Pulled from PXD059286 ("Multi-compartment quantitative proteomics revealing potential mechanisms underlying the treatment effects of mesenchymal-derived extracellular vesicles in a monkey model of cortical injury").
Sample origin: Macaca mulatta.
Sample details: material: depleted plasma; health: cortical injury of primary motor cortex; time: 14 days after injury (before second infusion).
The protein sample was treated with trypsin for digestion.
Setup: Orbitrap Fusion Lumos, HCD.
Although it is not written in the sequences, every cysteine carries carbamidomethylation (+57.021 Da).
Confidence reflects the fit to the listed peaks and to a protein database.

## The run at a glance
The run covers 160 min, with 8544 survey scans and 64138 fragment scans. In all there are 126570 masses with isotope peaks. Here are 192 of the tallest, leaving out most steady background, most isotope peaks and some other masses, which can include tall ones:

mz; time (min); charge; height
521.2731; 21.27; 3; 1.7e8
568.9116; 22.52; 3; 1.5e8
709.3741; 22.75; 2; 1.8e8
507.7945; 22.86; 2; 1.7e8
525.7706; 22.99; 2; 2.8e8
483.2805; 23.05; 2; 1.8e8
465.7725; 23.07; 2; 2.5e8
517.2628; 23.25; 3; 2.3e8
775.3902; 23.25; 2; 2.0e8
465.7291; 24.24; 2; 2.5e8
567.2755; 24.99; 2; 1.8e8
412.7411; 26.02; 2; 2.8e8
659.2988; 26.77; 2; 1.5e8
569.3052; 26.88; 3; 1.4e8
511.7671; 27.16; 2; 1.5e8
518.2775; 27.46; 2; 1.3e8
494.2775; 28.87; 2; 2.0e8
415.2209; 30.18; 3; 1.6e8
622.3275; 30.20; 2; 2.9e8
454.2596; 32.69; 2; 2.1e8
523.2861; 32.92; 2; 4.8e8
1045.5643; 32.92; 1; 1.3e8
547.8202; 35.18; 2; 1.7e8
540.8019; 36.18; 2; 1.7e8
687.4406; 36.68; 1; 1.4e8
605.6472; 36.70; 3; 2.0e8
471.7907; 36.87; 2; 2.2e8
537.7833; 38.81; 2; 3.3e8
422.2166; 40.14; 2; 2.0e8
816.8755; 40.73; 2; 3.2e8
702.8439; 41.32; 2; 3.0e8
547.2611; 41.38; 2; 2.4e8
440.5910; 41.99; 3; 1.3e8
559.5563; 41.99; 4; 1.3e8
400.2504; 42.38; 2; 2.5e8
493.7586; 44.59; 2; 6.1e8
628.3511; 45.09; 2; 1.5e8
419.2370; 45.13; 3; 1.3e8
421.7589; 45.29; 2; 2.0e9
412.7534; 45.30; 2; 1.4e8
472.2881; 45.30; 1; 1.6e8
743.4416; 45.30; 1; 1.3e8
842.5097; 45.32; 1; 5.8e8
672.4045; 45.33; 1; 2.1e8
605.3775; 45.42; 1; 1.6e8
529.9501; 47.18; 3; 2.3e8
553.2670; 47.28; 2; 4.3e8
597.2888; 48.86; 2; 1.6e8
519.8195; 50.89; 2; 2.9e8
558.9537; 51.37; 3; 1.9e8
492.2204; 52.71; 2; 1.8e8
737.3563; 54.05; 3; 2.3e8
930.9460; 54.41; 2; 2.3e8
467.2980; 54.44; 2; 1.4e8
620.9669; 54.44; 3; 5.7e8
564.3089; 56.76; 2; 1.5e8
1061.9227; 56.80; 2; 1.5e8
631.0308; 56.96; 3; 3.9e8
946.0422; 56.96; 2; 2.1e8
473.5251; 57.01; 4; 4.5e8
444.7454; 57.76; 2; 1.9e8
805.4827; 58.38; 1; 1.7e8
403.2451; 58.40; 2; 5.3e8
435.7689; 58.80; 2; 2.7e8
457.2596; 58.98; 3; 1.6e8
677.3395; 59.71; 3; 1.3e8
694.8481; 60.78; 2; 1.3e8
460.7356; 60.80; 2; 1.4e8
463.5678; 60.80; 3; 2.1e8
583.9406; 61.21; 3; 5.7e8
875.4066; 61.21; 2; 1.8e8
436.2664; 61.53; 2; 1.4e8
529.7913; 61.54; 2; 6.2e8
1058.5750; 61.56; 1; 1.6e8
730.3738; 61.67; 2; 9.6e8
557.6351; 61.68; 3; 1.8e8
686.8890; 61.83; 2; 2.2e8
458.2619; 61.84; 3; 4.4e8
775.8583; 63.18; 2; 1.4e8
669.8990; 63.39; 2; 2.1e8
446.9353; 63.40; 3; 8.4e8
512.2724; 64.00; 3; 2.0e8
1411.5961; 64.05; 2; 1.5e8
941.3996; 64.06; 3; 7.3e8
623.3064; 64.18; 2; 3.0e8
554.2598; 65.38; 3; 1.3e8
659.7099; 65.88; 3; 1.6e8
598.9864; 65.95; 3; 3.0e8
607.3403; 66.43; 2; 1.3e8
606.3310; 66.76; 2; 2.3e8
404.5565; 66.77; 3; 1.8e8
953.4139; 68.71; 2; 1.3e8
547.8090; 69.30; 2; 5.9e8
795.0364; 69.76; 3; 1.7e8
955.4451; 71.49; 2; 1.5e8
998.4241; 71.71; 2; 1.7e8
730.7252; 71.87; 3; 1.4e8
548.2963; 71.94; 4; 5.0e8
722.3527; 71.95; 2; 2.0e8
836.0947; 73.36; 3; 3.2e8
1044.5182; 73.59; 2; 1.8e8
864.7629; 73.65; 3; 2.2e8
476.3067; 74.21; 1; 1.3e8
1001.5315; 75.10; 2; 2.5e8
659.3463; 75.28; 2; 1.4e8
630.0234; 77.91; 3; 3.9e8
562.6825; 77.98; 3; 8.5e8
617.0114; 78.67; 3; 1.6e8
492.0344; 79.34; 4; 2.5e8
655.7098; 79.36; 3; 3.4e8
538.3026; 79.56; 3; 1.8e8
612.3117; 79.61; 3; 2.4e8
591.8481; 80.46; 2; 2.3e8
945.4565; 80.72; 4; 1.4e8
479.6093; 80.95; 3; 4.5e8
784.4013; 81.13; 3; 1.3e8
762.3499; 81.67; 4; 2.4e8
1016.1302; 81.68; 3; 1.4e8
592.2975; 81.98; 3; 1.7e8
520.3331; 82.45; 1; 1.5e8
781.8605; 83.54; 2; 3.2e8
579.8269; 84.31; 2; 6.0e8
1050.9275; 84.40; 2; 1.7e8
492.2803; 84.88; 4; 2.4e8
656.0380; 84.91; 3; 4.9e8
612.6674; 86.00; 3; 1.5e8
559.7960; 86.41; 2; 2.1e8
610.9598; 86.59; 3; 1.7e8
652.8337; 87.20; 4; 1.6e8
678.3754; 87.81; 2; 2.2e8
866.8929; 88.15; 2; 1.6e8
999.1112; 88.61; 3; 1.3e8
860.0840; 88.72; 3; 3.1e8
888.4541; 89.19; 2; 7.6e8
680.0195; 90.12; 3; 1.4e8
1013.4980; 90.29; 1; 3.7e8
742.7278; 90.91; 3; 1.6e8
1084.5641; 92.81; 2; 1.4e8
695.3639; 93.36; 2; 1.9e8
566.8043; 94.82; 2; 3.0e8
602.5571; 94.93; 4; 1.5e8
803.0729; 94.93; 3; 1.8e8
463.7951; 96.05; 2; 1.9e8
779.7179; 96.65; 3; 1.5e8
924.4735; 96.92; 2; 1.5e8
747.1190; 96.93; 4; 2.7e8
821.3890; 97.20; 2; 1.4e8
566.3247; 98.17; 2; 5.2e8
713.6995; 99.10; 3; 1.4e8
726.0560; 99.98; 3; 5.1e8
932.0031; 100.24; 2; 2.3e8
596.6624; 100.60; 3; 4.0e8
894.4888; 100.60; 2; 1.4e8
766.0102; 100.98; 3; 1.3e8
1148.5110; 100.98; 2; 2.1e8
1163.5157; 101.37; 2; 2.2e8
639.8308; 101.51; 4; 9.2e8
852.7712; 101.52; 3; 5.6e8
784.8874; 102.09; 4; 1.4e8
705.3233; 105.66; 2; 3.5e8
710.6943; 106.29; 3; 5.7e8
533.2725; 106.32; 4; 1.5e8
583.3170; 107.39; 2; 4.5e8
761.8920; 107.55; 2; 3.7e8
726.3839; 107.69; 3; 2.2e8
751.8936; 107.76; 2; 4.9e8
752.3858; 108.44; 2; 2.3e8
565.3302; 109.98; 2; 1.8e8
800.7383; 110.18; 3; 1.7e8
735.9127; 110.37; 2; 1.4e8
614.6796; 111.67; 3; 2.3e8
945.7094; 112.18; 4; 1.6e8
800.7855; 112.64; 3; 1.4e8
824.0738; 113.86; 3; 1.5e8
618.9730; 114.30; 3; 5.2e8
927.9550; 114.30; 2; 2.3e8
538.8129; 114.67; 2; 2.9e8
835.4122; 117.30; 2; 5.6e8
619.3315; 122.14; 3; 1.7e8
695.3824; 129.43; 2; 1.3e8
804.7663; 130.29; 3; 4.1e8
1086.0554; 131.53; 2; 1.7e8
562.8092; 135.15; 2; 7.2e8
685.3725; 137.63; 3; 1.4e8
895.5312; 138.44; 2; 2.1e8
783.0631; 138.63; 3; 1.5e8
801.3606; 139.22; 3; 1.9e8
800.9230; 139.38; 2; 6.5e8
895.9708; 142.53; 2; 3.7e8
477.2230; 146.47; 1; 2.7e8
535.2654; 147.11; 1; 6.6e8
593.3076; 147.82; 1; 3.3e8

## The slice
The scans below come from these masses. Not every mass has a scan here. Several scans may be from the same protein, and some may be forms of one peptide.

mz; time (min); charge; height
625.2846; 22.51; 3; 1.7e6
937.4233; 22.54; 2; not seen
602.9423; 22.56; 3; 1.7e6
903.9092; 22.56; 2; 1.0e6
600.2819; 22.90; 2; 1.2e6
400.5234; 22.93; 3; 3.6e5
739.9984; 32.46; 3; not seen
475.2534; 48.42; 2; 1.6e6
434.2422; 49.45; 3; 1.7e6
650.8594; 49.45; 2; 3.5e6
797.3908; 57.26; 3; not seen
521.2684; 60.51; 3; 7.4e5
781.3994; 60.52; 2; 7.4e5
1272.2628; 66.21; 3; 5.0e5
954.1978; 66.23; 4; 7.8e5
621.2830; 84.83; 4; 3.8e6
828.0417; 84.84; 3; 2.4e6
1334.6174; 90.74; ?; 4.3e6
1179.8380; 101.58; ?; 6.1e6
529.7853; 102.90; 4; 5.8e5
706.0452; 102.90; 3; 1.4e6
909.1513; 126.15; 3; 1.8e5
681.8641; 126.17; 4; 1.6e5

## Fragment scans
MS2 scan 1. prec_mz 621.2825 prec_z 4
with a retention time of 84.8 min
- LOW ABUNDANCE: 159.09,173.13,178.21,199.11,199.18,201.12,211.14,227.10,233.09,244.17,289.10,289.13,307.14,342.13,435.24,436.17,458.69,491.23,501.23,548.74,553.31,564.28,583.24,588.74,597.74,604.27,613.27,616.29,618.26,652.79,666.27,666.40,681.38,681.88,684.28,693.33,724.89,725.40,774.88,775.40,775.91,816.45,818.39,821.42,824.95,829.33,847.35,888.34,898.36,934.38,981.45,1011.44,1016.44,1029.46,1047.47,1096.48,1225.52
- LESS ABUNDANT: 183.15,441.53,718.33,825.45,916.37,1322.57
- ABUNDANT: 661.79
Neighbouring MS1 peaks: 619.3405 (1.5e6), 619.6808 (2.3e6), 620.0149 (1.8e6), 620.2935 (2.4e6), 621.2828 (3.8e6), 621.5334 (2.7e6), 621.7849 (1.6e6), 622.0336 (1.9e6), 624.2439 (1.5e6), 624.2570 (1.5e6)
What each peak is:
173.13 internal SL-28
183.15 internal LP-28
199.11 internal PE-28
201.12 internal SL
211.14 internal LP
227.10 internal PE
289.10 b2
289.13 y2-18
307.14 y2
342.13 internal PED
435.24 y3
436.17 b3
441.53 y10^3+
491.23 y7^2+
548.74 y8^2+
564.28 y4
583.24 b4
604.27 y9-18^2+
613.27 y9^2+
652.79 y10-18^2+
661.79 y10^2+
666.27 b5-18
684.28 b5
693.33 y5
718.33 y11^2+
774.88 y12^2+
818.39 y13^2+
821.42 y6
829.33 b6-18
847.35 b6
916.37 b7-18
934.38 b7
981.45 y7
1029.46 b8-18
1047.47 b8
1096.48 y8
1225.52 y9
1322.57 y10
Best match: CQFFTYSLLPEDCKEEKCK (99%)
Source protein: Plasma kallikrein (KLKB1, A0A1D5Q7U7)

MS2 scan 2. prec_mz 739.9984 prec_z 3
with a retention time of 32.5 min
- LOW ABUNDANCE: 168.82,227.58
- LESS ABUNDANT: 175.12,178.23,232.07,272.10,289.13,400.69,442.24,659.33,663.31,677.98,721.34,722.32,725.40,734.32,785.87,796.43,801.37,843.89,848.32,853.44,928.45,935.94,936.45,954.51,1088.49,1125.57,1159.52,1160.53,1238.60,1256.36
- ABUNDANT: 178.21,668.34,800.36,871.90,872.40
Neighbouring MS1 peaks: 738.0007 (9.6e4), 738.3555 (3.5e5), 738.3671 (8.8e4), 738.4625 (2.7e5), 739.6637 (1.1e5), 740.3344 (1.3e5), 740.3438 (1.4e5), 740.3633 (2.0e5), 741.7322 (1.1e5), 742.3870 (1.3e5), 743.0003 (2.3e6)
What each peak is:
175.12 y1
400.69 y6^2+
663.31 y5
785.87 y14^2+
800.36 y6
848.32 b9
871.90 y16^2+
872.40 y16^2+ 13C
928.45 y7
935.94 y17^2+
936.45 y17^2+ 13C
1088.49 y8
1159.52 y9
1160.53 y9 13C
Best match: DACKGDSGGPLACKHNGMWR at M+1 (99%)
Source protein: Plasma kallikrein (KLKB1, A0A1D5Q7U7)

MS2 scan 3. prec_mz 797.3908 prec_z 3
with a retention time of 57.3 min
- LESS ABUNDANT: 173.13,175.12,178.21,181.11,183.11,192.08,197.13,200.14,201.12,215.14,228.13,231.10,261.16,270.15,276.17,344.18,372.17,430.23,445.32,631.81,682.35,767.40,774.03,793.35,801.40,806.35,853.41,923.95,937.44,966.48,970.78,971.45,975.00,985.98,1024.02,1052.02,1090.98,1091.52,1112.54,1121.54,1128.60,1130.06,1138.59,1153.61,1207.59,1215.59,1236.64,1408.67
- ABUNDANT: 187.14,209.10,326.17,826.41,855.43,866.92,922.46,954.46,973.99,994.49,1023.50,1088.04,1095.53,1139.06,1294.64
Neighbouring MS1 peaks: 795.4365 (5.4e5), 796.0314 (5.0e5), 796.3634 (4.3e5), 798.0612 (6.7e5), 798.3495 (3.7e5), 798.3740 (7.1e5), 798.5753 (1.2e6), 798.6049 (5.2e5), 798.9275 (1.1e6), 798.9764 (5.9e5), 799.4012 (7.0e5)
What each peak is:
173.13 a2
175.12 y1
183.11 b2-18
201.12 b2
270.15 b3-18
682.35 y6
826.41 y8
922.46 y17^2+
937.44 y9-17
954.46 y9
985.98 y19-17^2+
994.49 y19^2+
1052.02 y20^2+
1095.53 y21^2+
1112.54 y11
1139.06 y22^2+
Best match: LSSDGSPTRITYGTQGSSGYSLR (90%)
Source protein: Plasma kallikrein (KLKB1, A0A1D5Q7U7)

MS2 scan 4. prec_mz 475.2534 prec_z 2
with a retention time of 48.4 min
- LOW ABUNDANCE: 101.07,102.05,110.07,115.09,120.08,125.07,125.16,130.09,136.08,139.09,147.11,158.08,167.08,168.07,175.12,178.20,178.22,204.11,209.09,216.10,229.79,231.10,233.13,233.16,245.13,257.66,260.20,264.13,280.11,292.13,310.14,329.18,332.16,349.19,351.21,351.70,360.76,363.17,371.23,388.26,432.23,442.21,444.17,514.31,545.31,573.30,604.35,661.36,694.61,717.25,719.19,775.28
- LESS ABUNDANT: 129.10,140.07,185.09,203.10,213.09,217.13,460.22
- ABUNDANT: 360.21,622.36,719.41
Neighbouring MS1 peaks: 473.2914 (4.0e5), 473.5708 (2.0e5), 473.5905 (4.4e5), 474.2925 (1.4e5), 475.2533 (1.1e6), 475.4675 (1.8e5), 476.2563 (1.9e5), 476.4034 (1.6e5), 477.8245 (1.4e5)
What each peak is:
101.07 Imm-Q
102.05 a1
120.08 Imm-F
129.10 y1-18
130.09 y1-17
147.11 y1
203.10 a2
213.09 b2-18
216.10 internal SQ
217.13 internal PF-28
231.10 b2
245.13 internal PF
260.20 y2
310.14 b3-18
329.18 internal SQI
332.16 internal PFS
351.21 y6-18^2+
360.21 y6^2+
363.17 internal FSQ
371.23 y3-17
388.26 y3
460.22 internal PFSQ
573.30 internal PFSQI
604.35 y5-18
622.36 y5
719.41 y6
Best match: ETPFSQIK (98%)
Source protein: Plasma kallikrein (KLKB1, A0A1D5Q7U7)

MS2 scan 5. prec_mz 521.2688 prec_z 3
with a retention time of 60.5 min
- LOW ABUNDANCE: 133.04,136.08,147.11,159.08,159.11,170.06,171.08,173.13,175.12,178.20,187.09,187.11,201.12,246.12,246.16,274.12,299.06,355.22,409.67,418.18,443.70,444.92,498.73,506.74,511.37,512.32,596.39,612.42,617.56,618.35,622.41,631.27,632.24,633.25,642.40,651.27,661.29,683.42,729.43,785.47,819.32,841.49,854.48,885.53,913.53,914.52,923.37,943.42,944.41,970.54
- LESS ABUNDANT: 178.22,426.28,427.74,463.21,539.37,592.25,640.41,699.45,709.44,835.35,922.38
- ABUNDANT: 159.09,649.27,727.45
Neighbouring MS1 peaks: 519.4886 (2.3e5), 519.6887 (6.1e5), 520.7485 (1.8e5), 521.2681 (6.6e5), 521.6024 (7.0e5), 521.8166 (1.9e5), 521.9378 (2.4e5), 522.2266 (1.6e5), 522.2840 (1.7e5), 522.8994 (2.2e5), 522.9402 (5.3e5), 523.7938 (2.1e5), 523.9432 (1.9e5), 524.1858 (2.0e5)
What each peak is:
133.04 Imm-C(cam)
159.09 Imm-W
175.12 y1
246.12 internal SW-28
246.16 y2
274.12 internal SW
355.22 b7-18^2+
409.67 y7-17^2+
418.18 y7^2+
426.28 b4
463.21 y4
511.37 a5
539.37 b5
592.25 y5
612.42 a6
622.41 b6-18
631.27 y6-18
632.24 y6-17
640.41 b6
649.27 y6
699.45 a7
709.44 b7-18
727.45 b7
835.35 y7
885.53 a8
913.53 b8
922.38 y8
Best match: RLVGITSWGEGCAR (99%)
Source protein: Plasma kallikrein (KLKB1, A0A1D5Q7U7)

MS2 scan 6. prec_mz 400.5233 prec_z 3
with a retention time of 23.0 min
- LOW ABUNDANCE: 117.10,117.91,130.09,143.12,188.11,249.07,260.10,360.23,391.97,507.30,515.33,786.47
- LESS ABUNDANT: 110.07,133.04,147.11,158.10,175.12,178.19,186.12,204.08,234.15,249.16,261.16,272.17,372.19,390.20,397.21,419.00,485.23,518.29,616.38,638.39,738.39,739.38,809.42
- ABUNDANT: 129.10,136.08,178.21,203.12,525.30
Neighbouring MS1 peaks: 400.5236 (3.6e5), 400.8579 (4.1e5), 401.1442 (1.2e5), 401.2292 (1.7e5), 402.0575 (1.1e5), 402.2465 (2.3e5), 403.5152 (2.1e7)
What each peak is:
129.10 y1-18
130.09 y1-17
133.04 Imm-C(cam)
136.08 Imm-Y
147.11 y1
186.12 y2-18
203.12 a2
261.16 y3
372.19 y4-18
390.20 y4
485.23 y9^2+
518.29 y5
738.39 y7
809.42 y8
Best match: MVCAGYKEGGK (99%)
Source protein: Plasma kallikrein (KLKB1, A0A1D5Q7U7)

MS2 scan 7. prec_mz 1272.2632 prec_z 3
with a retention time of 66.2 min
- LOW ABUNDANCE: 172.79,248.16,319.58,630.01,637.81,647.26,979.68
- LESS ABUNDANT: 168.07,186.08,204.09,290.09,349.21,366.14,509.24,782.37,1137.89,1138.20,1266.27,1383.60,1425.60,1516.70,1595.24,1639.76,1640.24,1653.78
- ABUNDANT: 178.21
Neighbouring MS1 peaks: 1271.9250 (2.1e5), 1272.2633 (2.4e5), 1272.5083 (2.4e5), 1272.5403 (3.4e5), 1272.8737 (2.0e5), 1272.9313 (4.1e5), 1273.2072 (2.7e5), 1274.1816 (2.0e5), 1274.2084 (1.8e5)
What each peak is:
248.16 y2
349.21 y3
509.24 y4
782.37 y7
1425.60 y13-17
1516.70 b29^2+
1595.24 b31-17^2+
Best match: LSSDGSPTRITYGTQGSSGYSLRLCNTGDSSVCTTK at M+1 (60%)
Source protein: Plasma kallikrein (KLKB1, A0A1D5Q7U7), if the peptide is right

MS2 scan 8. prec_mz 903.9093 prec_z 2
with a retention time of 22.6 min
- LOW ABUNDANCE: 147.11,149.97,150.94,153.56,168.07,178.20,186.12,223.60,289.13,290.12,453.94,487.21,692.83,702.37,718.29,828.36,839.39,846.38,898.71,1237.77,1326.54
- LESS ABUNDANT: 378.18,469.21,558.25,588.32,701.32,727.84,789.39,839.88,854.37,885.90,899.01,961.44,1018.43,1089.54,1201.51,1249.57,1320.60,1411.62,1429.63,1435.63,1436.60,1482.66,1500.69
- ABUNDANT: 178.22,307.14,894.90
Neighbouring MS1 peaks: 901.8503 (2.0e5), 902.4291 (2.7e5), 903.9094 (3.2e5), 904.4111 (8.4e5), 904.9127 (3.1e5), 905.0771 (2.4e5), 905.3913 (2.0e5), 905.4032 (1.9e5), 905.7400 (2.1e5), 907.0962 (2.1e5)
What each peak is:
147.11 y1
186.12 internal GK
289.13 y2-18
290.12 y2-17
307.14 y2
378.18 y3
469.21 b5-18
487.21 b5
558.25 b6
588.32 y5
702.37 y7
718.29 b7
789.39 y8
828.36 b8-18
839.39 y17^2+
846.38 b8
894.90 precursor-18^2+
961.44 y10
1018.43 b10
1089.54 y11
1201.51 b13-18
1249.57 y12
1320.60 y13
1411.62 b15-18
1429.63 b15
1435.63 y14
1482.66 b16-18
1500.69 b16
Best match: EGGKDACKGDSGGPLACK (99%)
Source protein: Plasma kallikrein (KLKB1, A0A1D5Q7U7)

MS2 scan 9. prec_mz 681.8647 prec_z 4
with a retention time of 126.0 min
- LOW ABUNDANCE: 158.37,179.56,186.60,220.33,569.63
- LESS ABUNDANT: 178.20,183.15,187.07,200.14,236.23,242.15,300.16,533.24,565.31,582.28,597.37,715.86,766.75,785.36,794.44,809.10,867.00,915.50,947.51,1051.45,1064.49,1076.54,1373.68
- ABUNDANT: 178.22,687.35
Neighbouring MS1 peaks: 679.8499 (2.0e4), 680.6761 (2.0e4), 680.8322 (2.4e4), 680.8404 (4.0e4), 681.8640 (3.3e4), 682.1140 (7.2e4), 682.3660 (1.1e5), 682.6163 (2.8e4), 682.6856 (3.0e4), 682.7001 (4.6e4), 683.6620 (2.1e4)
What each peak is:
187.07 b2
300.16 b3
582.28 y9^2+
687.35 y11^2+
809.10 y20^3+
1064.49 y8
1373.68 y11
Best match: GEIQDILQKVNIPLVTNEECQKR (60%)
Source protein: Plasma kallikrein (KLKB1, A0A1D5Q7U7), if the peptide is right

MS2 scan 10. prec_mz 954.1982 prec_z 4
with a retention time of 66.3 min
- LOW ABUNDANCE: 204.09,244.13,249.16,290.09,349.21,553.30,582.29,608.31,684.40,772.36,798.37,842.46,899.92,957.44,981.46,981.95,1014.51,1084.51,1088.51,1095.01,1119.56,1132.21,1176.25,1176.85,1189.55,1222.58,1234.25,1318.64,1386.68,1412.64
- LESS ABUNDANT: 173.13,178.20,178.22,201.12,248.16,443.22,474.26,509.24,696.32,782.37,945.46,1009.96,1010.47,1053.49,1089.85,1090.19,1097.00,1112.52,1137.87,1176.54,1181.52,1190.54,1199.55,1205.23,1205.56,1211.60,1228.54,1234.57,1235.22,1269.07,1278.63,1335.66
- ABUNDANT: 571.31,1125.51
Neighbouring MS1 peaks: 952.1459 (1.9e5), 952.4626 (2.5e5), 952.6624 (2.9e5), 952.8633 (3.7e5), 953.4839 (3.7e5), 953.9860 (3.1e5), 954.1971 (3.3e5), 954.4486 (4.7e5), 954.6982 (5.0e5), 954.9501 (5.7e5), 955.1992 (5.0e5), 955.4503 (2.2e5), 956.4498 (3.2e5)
What each peak is:
173.13 a2
201.12 b2
248.16 y2
349.21 y3
509.24 y4
608.31 y5
782.37 y7
899.92 y16^2+
981.46 y17^2+
1009.96 y18^2+
1014.51 b10
1053.49 y19^2+
1089.85 y30^3+
1090.19 y30^3+ 13C
1097.00 y20^2+
1125.51 y21^2+
1137.87 y32^3+
1189.55 y22^2+
1205.23 y34^3+
1205.56 y34^3+ 13C
1234.25 y35^3+
1278.63 b12
1318.64 b13-17
1335.66 b13
Best match: LSSDGSPTRITYGTQGSSGYSLRLCNTGDSSVCTTK (99%)
Source protein: Plasma kallikrein (KLKB1, A0A1D5Q7U7)

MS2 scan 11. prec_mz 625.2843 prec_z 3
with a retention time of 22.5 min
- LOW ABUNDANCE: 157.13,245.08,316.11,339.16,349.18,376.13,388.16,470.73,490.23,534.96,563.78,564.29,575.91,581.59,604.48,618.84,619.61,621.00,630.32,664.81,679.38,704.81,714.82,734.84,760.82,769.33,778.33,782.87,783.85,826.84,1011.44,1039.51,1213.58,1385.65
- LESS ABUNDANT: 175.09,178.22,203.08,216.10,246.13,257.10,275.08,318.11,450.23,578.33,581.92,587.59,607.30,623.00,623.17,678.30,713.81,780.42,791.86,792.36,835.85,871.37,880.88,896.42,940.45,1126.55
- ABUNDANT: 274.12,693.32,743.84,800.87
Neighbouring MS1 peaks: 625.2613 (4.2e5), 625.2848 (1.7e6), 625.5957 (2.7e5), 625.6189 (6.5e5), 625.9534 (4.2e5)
What each peak is:
216.10 internal NT
246.13 a2
274.12 b2
275.08 internal CN
349.18 y3
376.13 internal CNT
388.16 b3
450.23 y4
470.73 y8^2+
563.78 y10^2+
578.33 y5
587.59 y16^3+
607.30 y11^2+
619.61 precursor-17^3+
664.81 y12^2+
679.38 y6
693.32 y13^2+
734.84 y14-18^2+
743.84 y14^2+
780.42 y7
791.86 y15-18^2+
792.36 y15-17^2+
800.87 y15^2+
880.88 y16^2+
940.45 y8
1039.51 y9
1126.55 y10
1213.58 y11
Best match: LCNTGDSSVCTTKTSSR (99%)
Source protein: Plasma kallikrein (KLKB1, A0A1D5Q7U7)

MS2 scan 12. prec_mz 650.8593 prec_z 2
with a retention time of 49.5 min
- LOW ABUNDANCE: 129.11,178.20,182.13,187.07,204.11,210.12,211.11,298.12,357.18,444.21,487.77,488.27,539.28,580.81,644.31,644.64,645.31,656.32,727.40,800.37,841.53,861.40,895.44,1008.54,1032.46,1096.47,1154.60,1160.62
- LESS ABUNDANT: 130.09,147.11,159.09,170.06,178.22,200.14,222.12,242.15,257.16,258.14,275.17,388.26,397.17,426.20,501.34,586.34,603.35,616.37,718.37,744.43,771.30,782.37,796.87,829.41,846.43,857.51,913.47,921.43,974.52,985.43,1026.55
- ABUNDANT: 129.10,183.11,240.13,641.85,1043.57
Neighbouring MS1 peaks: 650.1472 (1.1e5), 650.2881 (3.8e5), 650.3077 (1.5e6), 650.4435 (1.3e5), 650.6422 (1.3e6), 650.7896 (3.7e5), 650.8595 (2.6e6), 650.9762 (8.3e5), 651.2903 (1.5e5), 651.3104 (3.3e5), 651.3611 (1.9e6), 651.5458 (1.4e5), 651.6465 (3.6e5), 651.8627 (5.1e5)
What each peak is:
129.10 y1-18
130.09 y1-17
147.11 y1
187.07 internal GE
240.13 b2-18
242.15 internal IQ
257.16 y2-18
258.14 b2
275.17 y2
388.26 y3
426.20 b4-18
444.21 b4
501.34 y4
539.28 b5-18
586.34 y10^2+
616.37 y5
641.85 precursor-18^2+
727.40 y6-17
744.43 y6
782.37 b7-18
800.37 b7
857.51 y7
913.47 b8
1008.54 b9-18
1026.55 b9
1043.57 y9
1154.60 b10
Best match: EKGEIQDILQK (99%)
Source protein: Plasma kallikrein (KLKB1, A0A1D5Q7U7)
Likely interfering peptide: QVEGMEDWKQDSQLQK, charge 3, m/z 650.31; its peaks: b3 357.18, y5 603.35, y6 718.37, y7 846.43, y8 974.52, y9 1160.62

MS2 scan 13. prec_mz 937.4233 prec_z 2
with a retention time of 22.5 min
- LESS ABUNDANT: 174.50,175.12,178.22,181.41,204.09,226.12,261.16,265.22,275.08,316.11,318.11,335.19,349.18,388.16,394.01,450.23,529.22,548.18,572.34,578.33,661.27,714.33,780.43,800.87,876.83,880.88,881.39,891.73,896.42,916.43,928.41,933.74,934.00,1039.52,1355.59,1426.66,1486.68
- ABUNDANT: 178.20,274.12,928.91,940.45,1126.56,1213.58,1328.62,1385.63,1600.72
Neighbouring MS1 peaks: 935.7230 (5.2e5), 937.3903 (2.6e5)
The same neutral mass as scan 11, in a different charge state and at about the same time. The peaks in common include scan 11's y5, y7, y8, y9, y10, y11, y15^2+ and y16^2+.
What each peak is:
175.12 y1
274.12 b2
275.08 internal CN
349.18 y3
450.23 y4
529.22 b5-17
578.33 y5
661.27 b6
780.43 y7
800.87 y15^2+
880.88 y16^2+
928.41 precursor-18^2+
928.91 precursor-17^2+
940.45 y8
1039.52 y9
1126.56 y10
1213.58 y11
1328.62 y12
1385.63 y13
1486.68 y14
1600.72 y15
Best match: LCNTGDSSVCTTKTSSR (99%)
Source protein: Plasma kallikrein (KLKB1, A0A1D5Q7U7)
Likely interfering peptide: MADEAGSEADHEGTHSTK, charge 2, m/z 936.89; its peaks: b3 318.11, y3 335.19, y8 896.42, y13 1355.59

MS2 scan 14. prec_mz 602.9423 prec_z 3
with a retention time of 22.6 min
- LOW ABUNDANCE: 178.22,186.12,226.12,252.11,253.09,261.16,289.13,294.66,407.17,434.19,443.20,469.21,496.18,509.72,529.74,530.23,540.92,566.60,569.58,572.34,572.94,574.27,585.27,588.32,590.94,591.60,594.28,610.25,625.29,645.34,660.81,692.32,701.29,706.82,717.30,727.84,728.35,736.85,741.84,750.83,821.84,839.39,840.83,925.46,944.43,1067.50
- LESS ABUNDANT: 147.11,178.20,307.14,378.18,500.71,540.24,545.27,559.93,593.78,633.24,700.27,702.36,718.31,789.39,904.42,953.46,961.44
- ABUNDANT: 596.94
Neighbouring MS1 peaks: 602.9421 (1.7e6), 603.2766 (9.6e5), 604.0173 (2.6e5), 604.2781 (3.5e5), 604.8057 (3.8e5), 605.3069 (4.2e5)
The same neutral mass as scan 8, at another charge and at about the same time. Shared peaks include scan 8's y1, y2, y3, y5, y7, y8, y10 and y17^2+.
What each peak is:
147.11 y1
186.12 internal GK
289.13 y2-18
294.66 y5^2+
307.14 y2
378.18 y3
443.20 b9-18^2+
469.21 b5-18
500.71 b10-18^2+
509.72 b10^2+
540.24 b6-18
540.92 y16^3+
545.27 y11^2+
559.93 y17^3+
588.32 y5
596.94 precursor-18^3+
610.25 b13^2+
625.29 y12^2+
645.34 y6
660.81 y13^2+
700.27 b7-18
702.36 y7
718.31 y14^2+
741.84 b16-18^2+
750.83 b16^2+
789.39 y8
839.39 y17^2+
904.42 y9
961.44 y10
Best match: EGGKDACKGDSGGPLACK (99%)
Source protein: Plasma kallikrein (KLKB1, A0A1D5Q7U7)

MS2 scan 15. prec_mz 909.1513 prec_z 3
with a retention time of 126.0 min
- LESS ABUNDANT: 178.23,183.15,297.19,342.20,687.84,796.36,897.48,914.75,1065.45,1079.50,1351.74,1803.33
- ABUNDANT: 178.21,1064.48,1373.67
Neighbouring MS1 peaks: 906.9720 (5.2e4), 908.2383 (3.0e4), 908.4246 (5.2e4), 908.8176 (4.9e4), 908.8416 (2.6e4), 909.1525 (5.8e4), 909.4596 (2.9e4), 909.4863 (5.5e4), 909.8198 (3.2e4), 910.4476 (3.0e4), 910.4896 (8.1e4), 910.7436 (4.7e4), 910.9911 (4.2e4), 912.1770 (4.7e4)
What each peak is:
342.20 internal DIL
897.48 b8
1064.48 y8
1351.74 b12
1373.67 y11
Best match: GEIQDILQKVNIPLVTNEECQKR at M+1 (60%)
Source protein: Plasma kallikrein (KLKB1, A0A1D5Q7U7), if the peptide is right

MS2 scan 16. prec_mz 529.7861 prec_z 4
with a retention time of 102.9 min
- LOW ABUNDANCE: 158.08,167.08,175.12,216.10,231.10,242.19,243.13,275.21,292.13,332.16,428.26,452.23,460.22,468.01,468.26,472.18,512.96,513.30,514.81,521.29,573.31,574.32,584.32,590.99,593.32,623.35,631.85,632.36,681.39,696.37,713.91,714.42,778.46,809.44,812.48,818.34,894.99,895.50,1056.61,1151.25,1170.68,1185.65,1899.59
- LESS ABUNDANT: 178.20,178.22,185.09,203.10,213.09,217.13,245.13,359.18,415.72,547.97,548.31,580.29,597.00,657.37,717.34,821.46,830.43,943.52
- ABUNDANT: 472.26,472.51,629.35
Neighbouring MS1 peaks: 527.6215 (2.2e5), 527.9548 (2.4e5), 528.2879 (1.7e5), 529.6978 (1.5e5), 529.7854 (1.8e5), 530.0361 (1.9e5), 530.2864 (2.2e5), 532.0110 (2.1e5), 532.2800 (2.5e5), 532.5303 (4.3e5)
What each peak is:
175.12 y1
203.10 a2
213.09 b2-18
216.10 internal SQ
217.13 internal PF-28
231.10 b2
242.19 internal IK
243.13 internal EI
245.13 internal PF
332.16 internal PFS
359.18 y5^2+
415.72 y6^2+
452.23 y3
460.22 internal PFSQ
472.26 y7^2+
547.97 y13^3+
548.31 y13^3+ 13C
573.31 internal PFSQI
580.29 y4
584.32 y9-18^2+
593.32 y9^2+
597.00 y14^3+
629.35 y15^3+
657.37 y10^2+
713.91 y11^2+
714.42 y11^2+ 13C
717.34 y5
821.46 y13^2+
830.43 y6
894.99 y14^2+
895.50 y14^2+ 13C
943.52 y7
1056.61 y8
1185.65 y9
Best match: ETPFSQIKEIIIHQNYR (99%)
Source protein: Plasma kallikrein (KLKB1, A0A1D5Q7U7)

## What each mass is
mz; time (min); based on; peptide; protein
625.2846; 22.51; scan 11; LCNTGDSSVCTTKTSSR; KLKB1
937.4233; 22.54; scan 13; LCNTGDSSVCTTKTSSR; KLKB1
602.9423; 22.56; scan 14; EGGKDACKGDSGGPLACK; KLKB1
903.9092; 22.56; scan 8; EGGKDACKGDSGGPLACK; KLKB1
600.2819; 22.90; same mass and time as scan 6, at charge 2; MVCAGYKEGGK; KLKB1
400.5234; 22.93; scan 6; MVCAGYKEGGK; KLKB1
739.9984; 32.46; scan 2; DACKGDSGGPLACKHNGMWR at M+1; KLKB1
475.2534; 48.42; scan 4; ETPFSQIK; KLKB1
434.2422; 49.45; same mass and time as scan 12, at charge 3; EKGEIQDILQK; KLKB1
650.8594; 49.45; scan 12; EKGEIQDILQK; KLKB1
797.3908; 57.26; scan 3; LSSDGSPTRITYGTQGSSGYSLR; KLKB1
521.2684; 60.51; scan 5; RLVGITSWGEGCAR; KLKB1
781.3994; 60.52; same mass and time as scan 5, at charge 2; RLVGITSWGEGCAR; KLKB1
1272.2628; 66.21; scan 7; LSSDGSPTRITYGTQGSSGYSLRLCNTGDSSVCTTK at M+1 (uncertain); KLKB1, if the peptide is right
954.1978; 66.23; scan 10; LSSDGSPTRITYGTQGSSGYSLRLCNTGDSSVCTTK; KLKB1
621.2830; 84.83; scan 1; CQFFTYSLLPEDCKEEKCK; KLKB1
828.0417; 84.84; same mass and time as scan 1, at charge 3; CQFFTYSLLPEDCKEEKCK; KLKB1
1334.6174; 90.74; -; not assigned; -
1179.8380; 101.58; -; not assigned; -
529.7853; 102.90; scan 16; ETPFSQIKEIIIHQNYR; KLKB1
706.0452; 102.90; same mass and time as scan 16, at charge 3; ETPFSQIKEIIIHQNYR; KLKB1
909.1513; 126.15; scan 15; GEIQDILQKVNIPLVTNEECQKR at M+1 (uncertain); KLKB1, if the peptide is right
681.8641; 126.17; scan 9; GEIQDILQKVNIPLVTNEECQKR (uncertain); KLKB1, if the peptide is right

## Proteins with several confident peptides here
- Scans 1, 2, 3, 4, 5, 6, 8, 10, 11, 12, 13, 14 and 16: 11 peptides of Plasma kallikrein (KLKB1, A0A1D5Q7U7). These scans cover residues 328-346, 351-390, 460-476, 527-537 and 561-604 of its 638 residues. Scans 7, 9 and 15 may belong here too.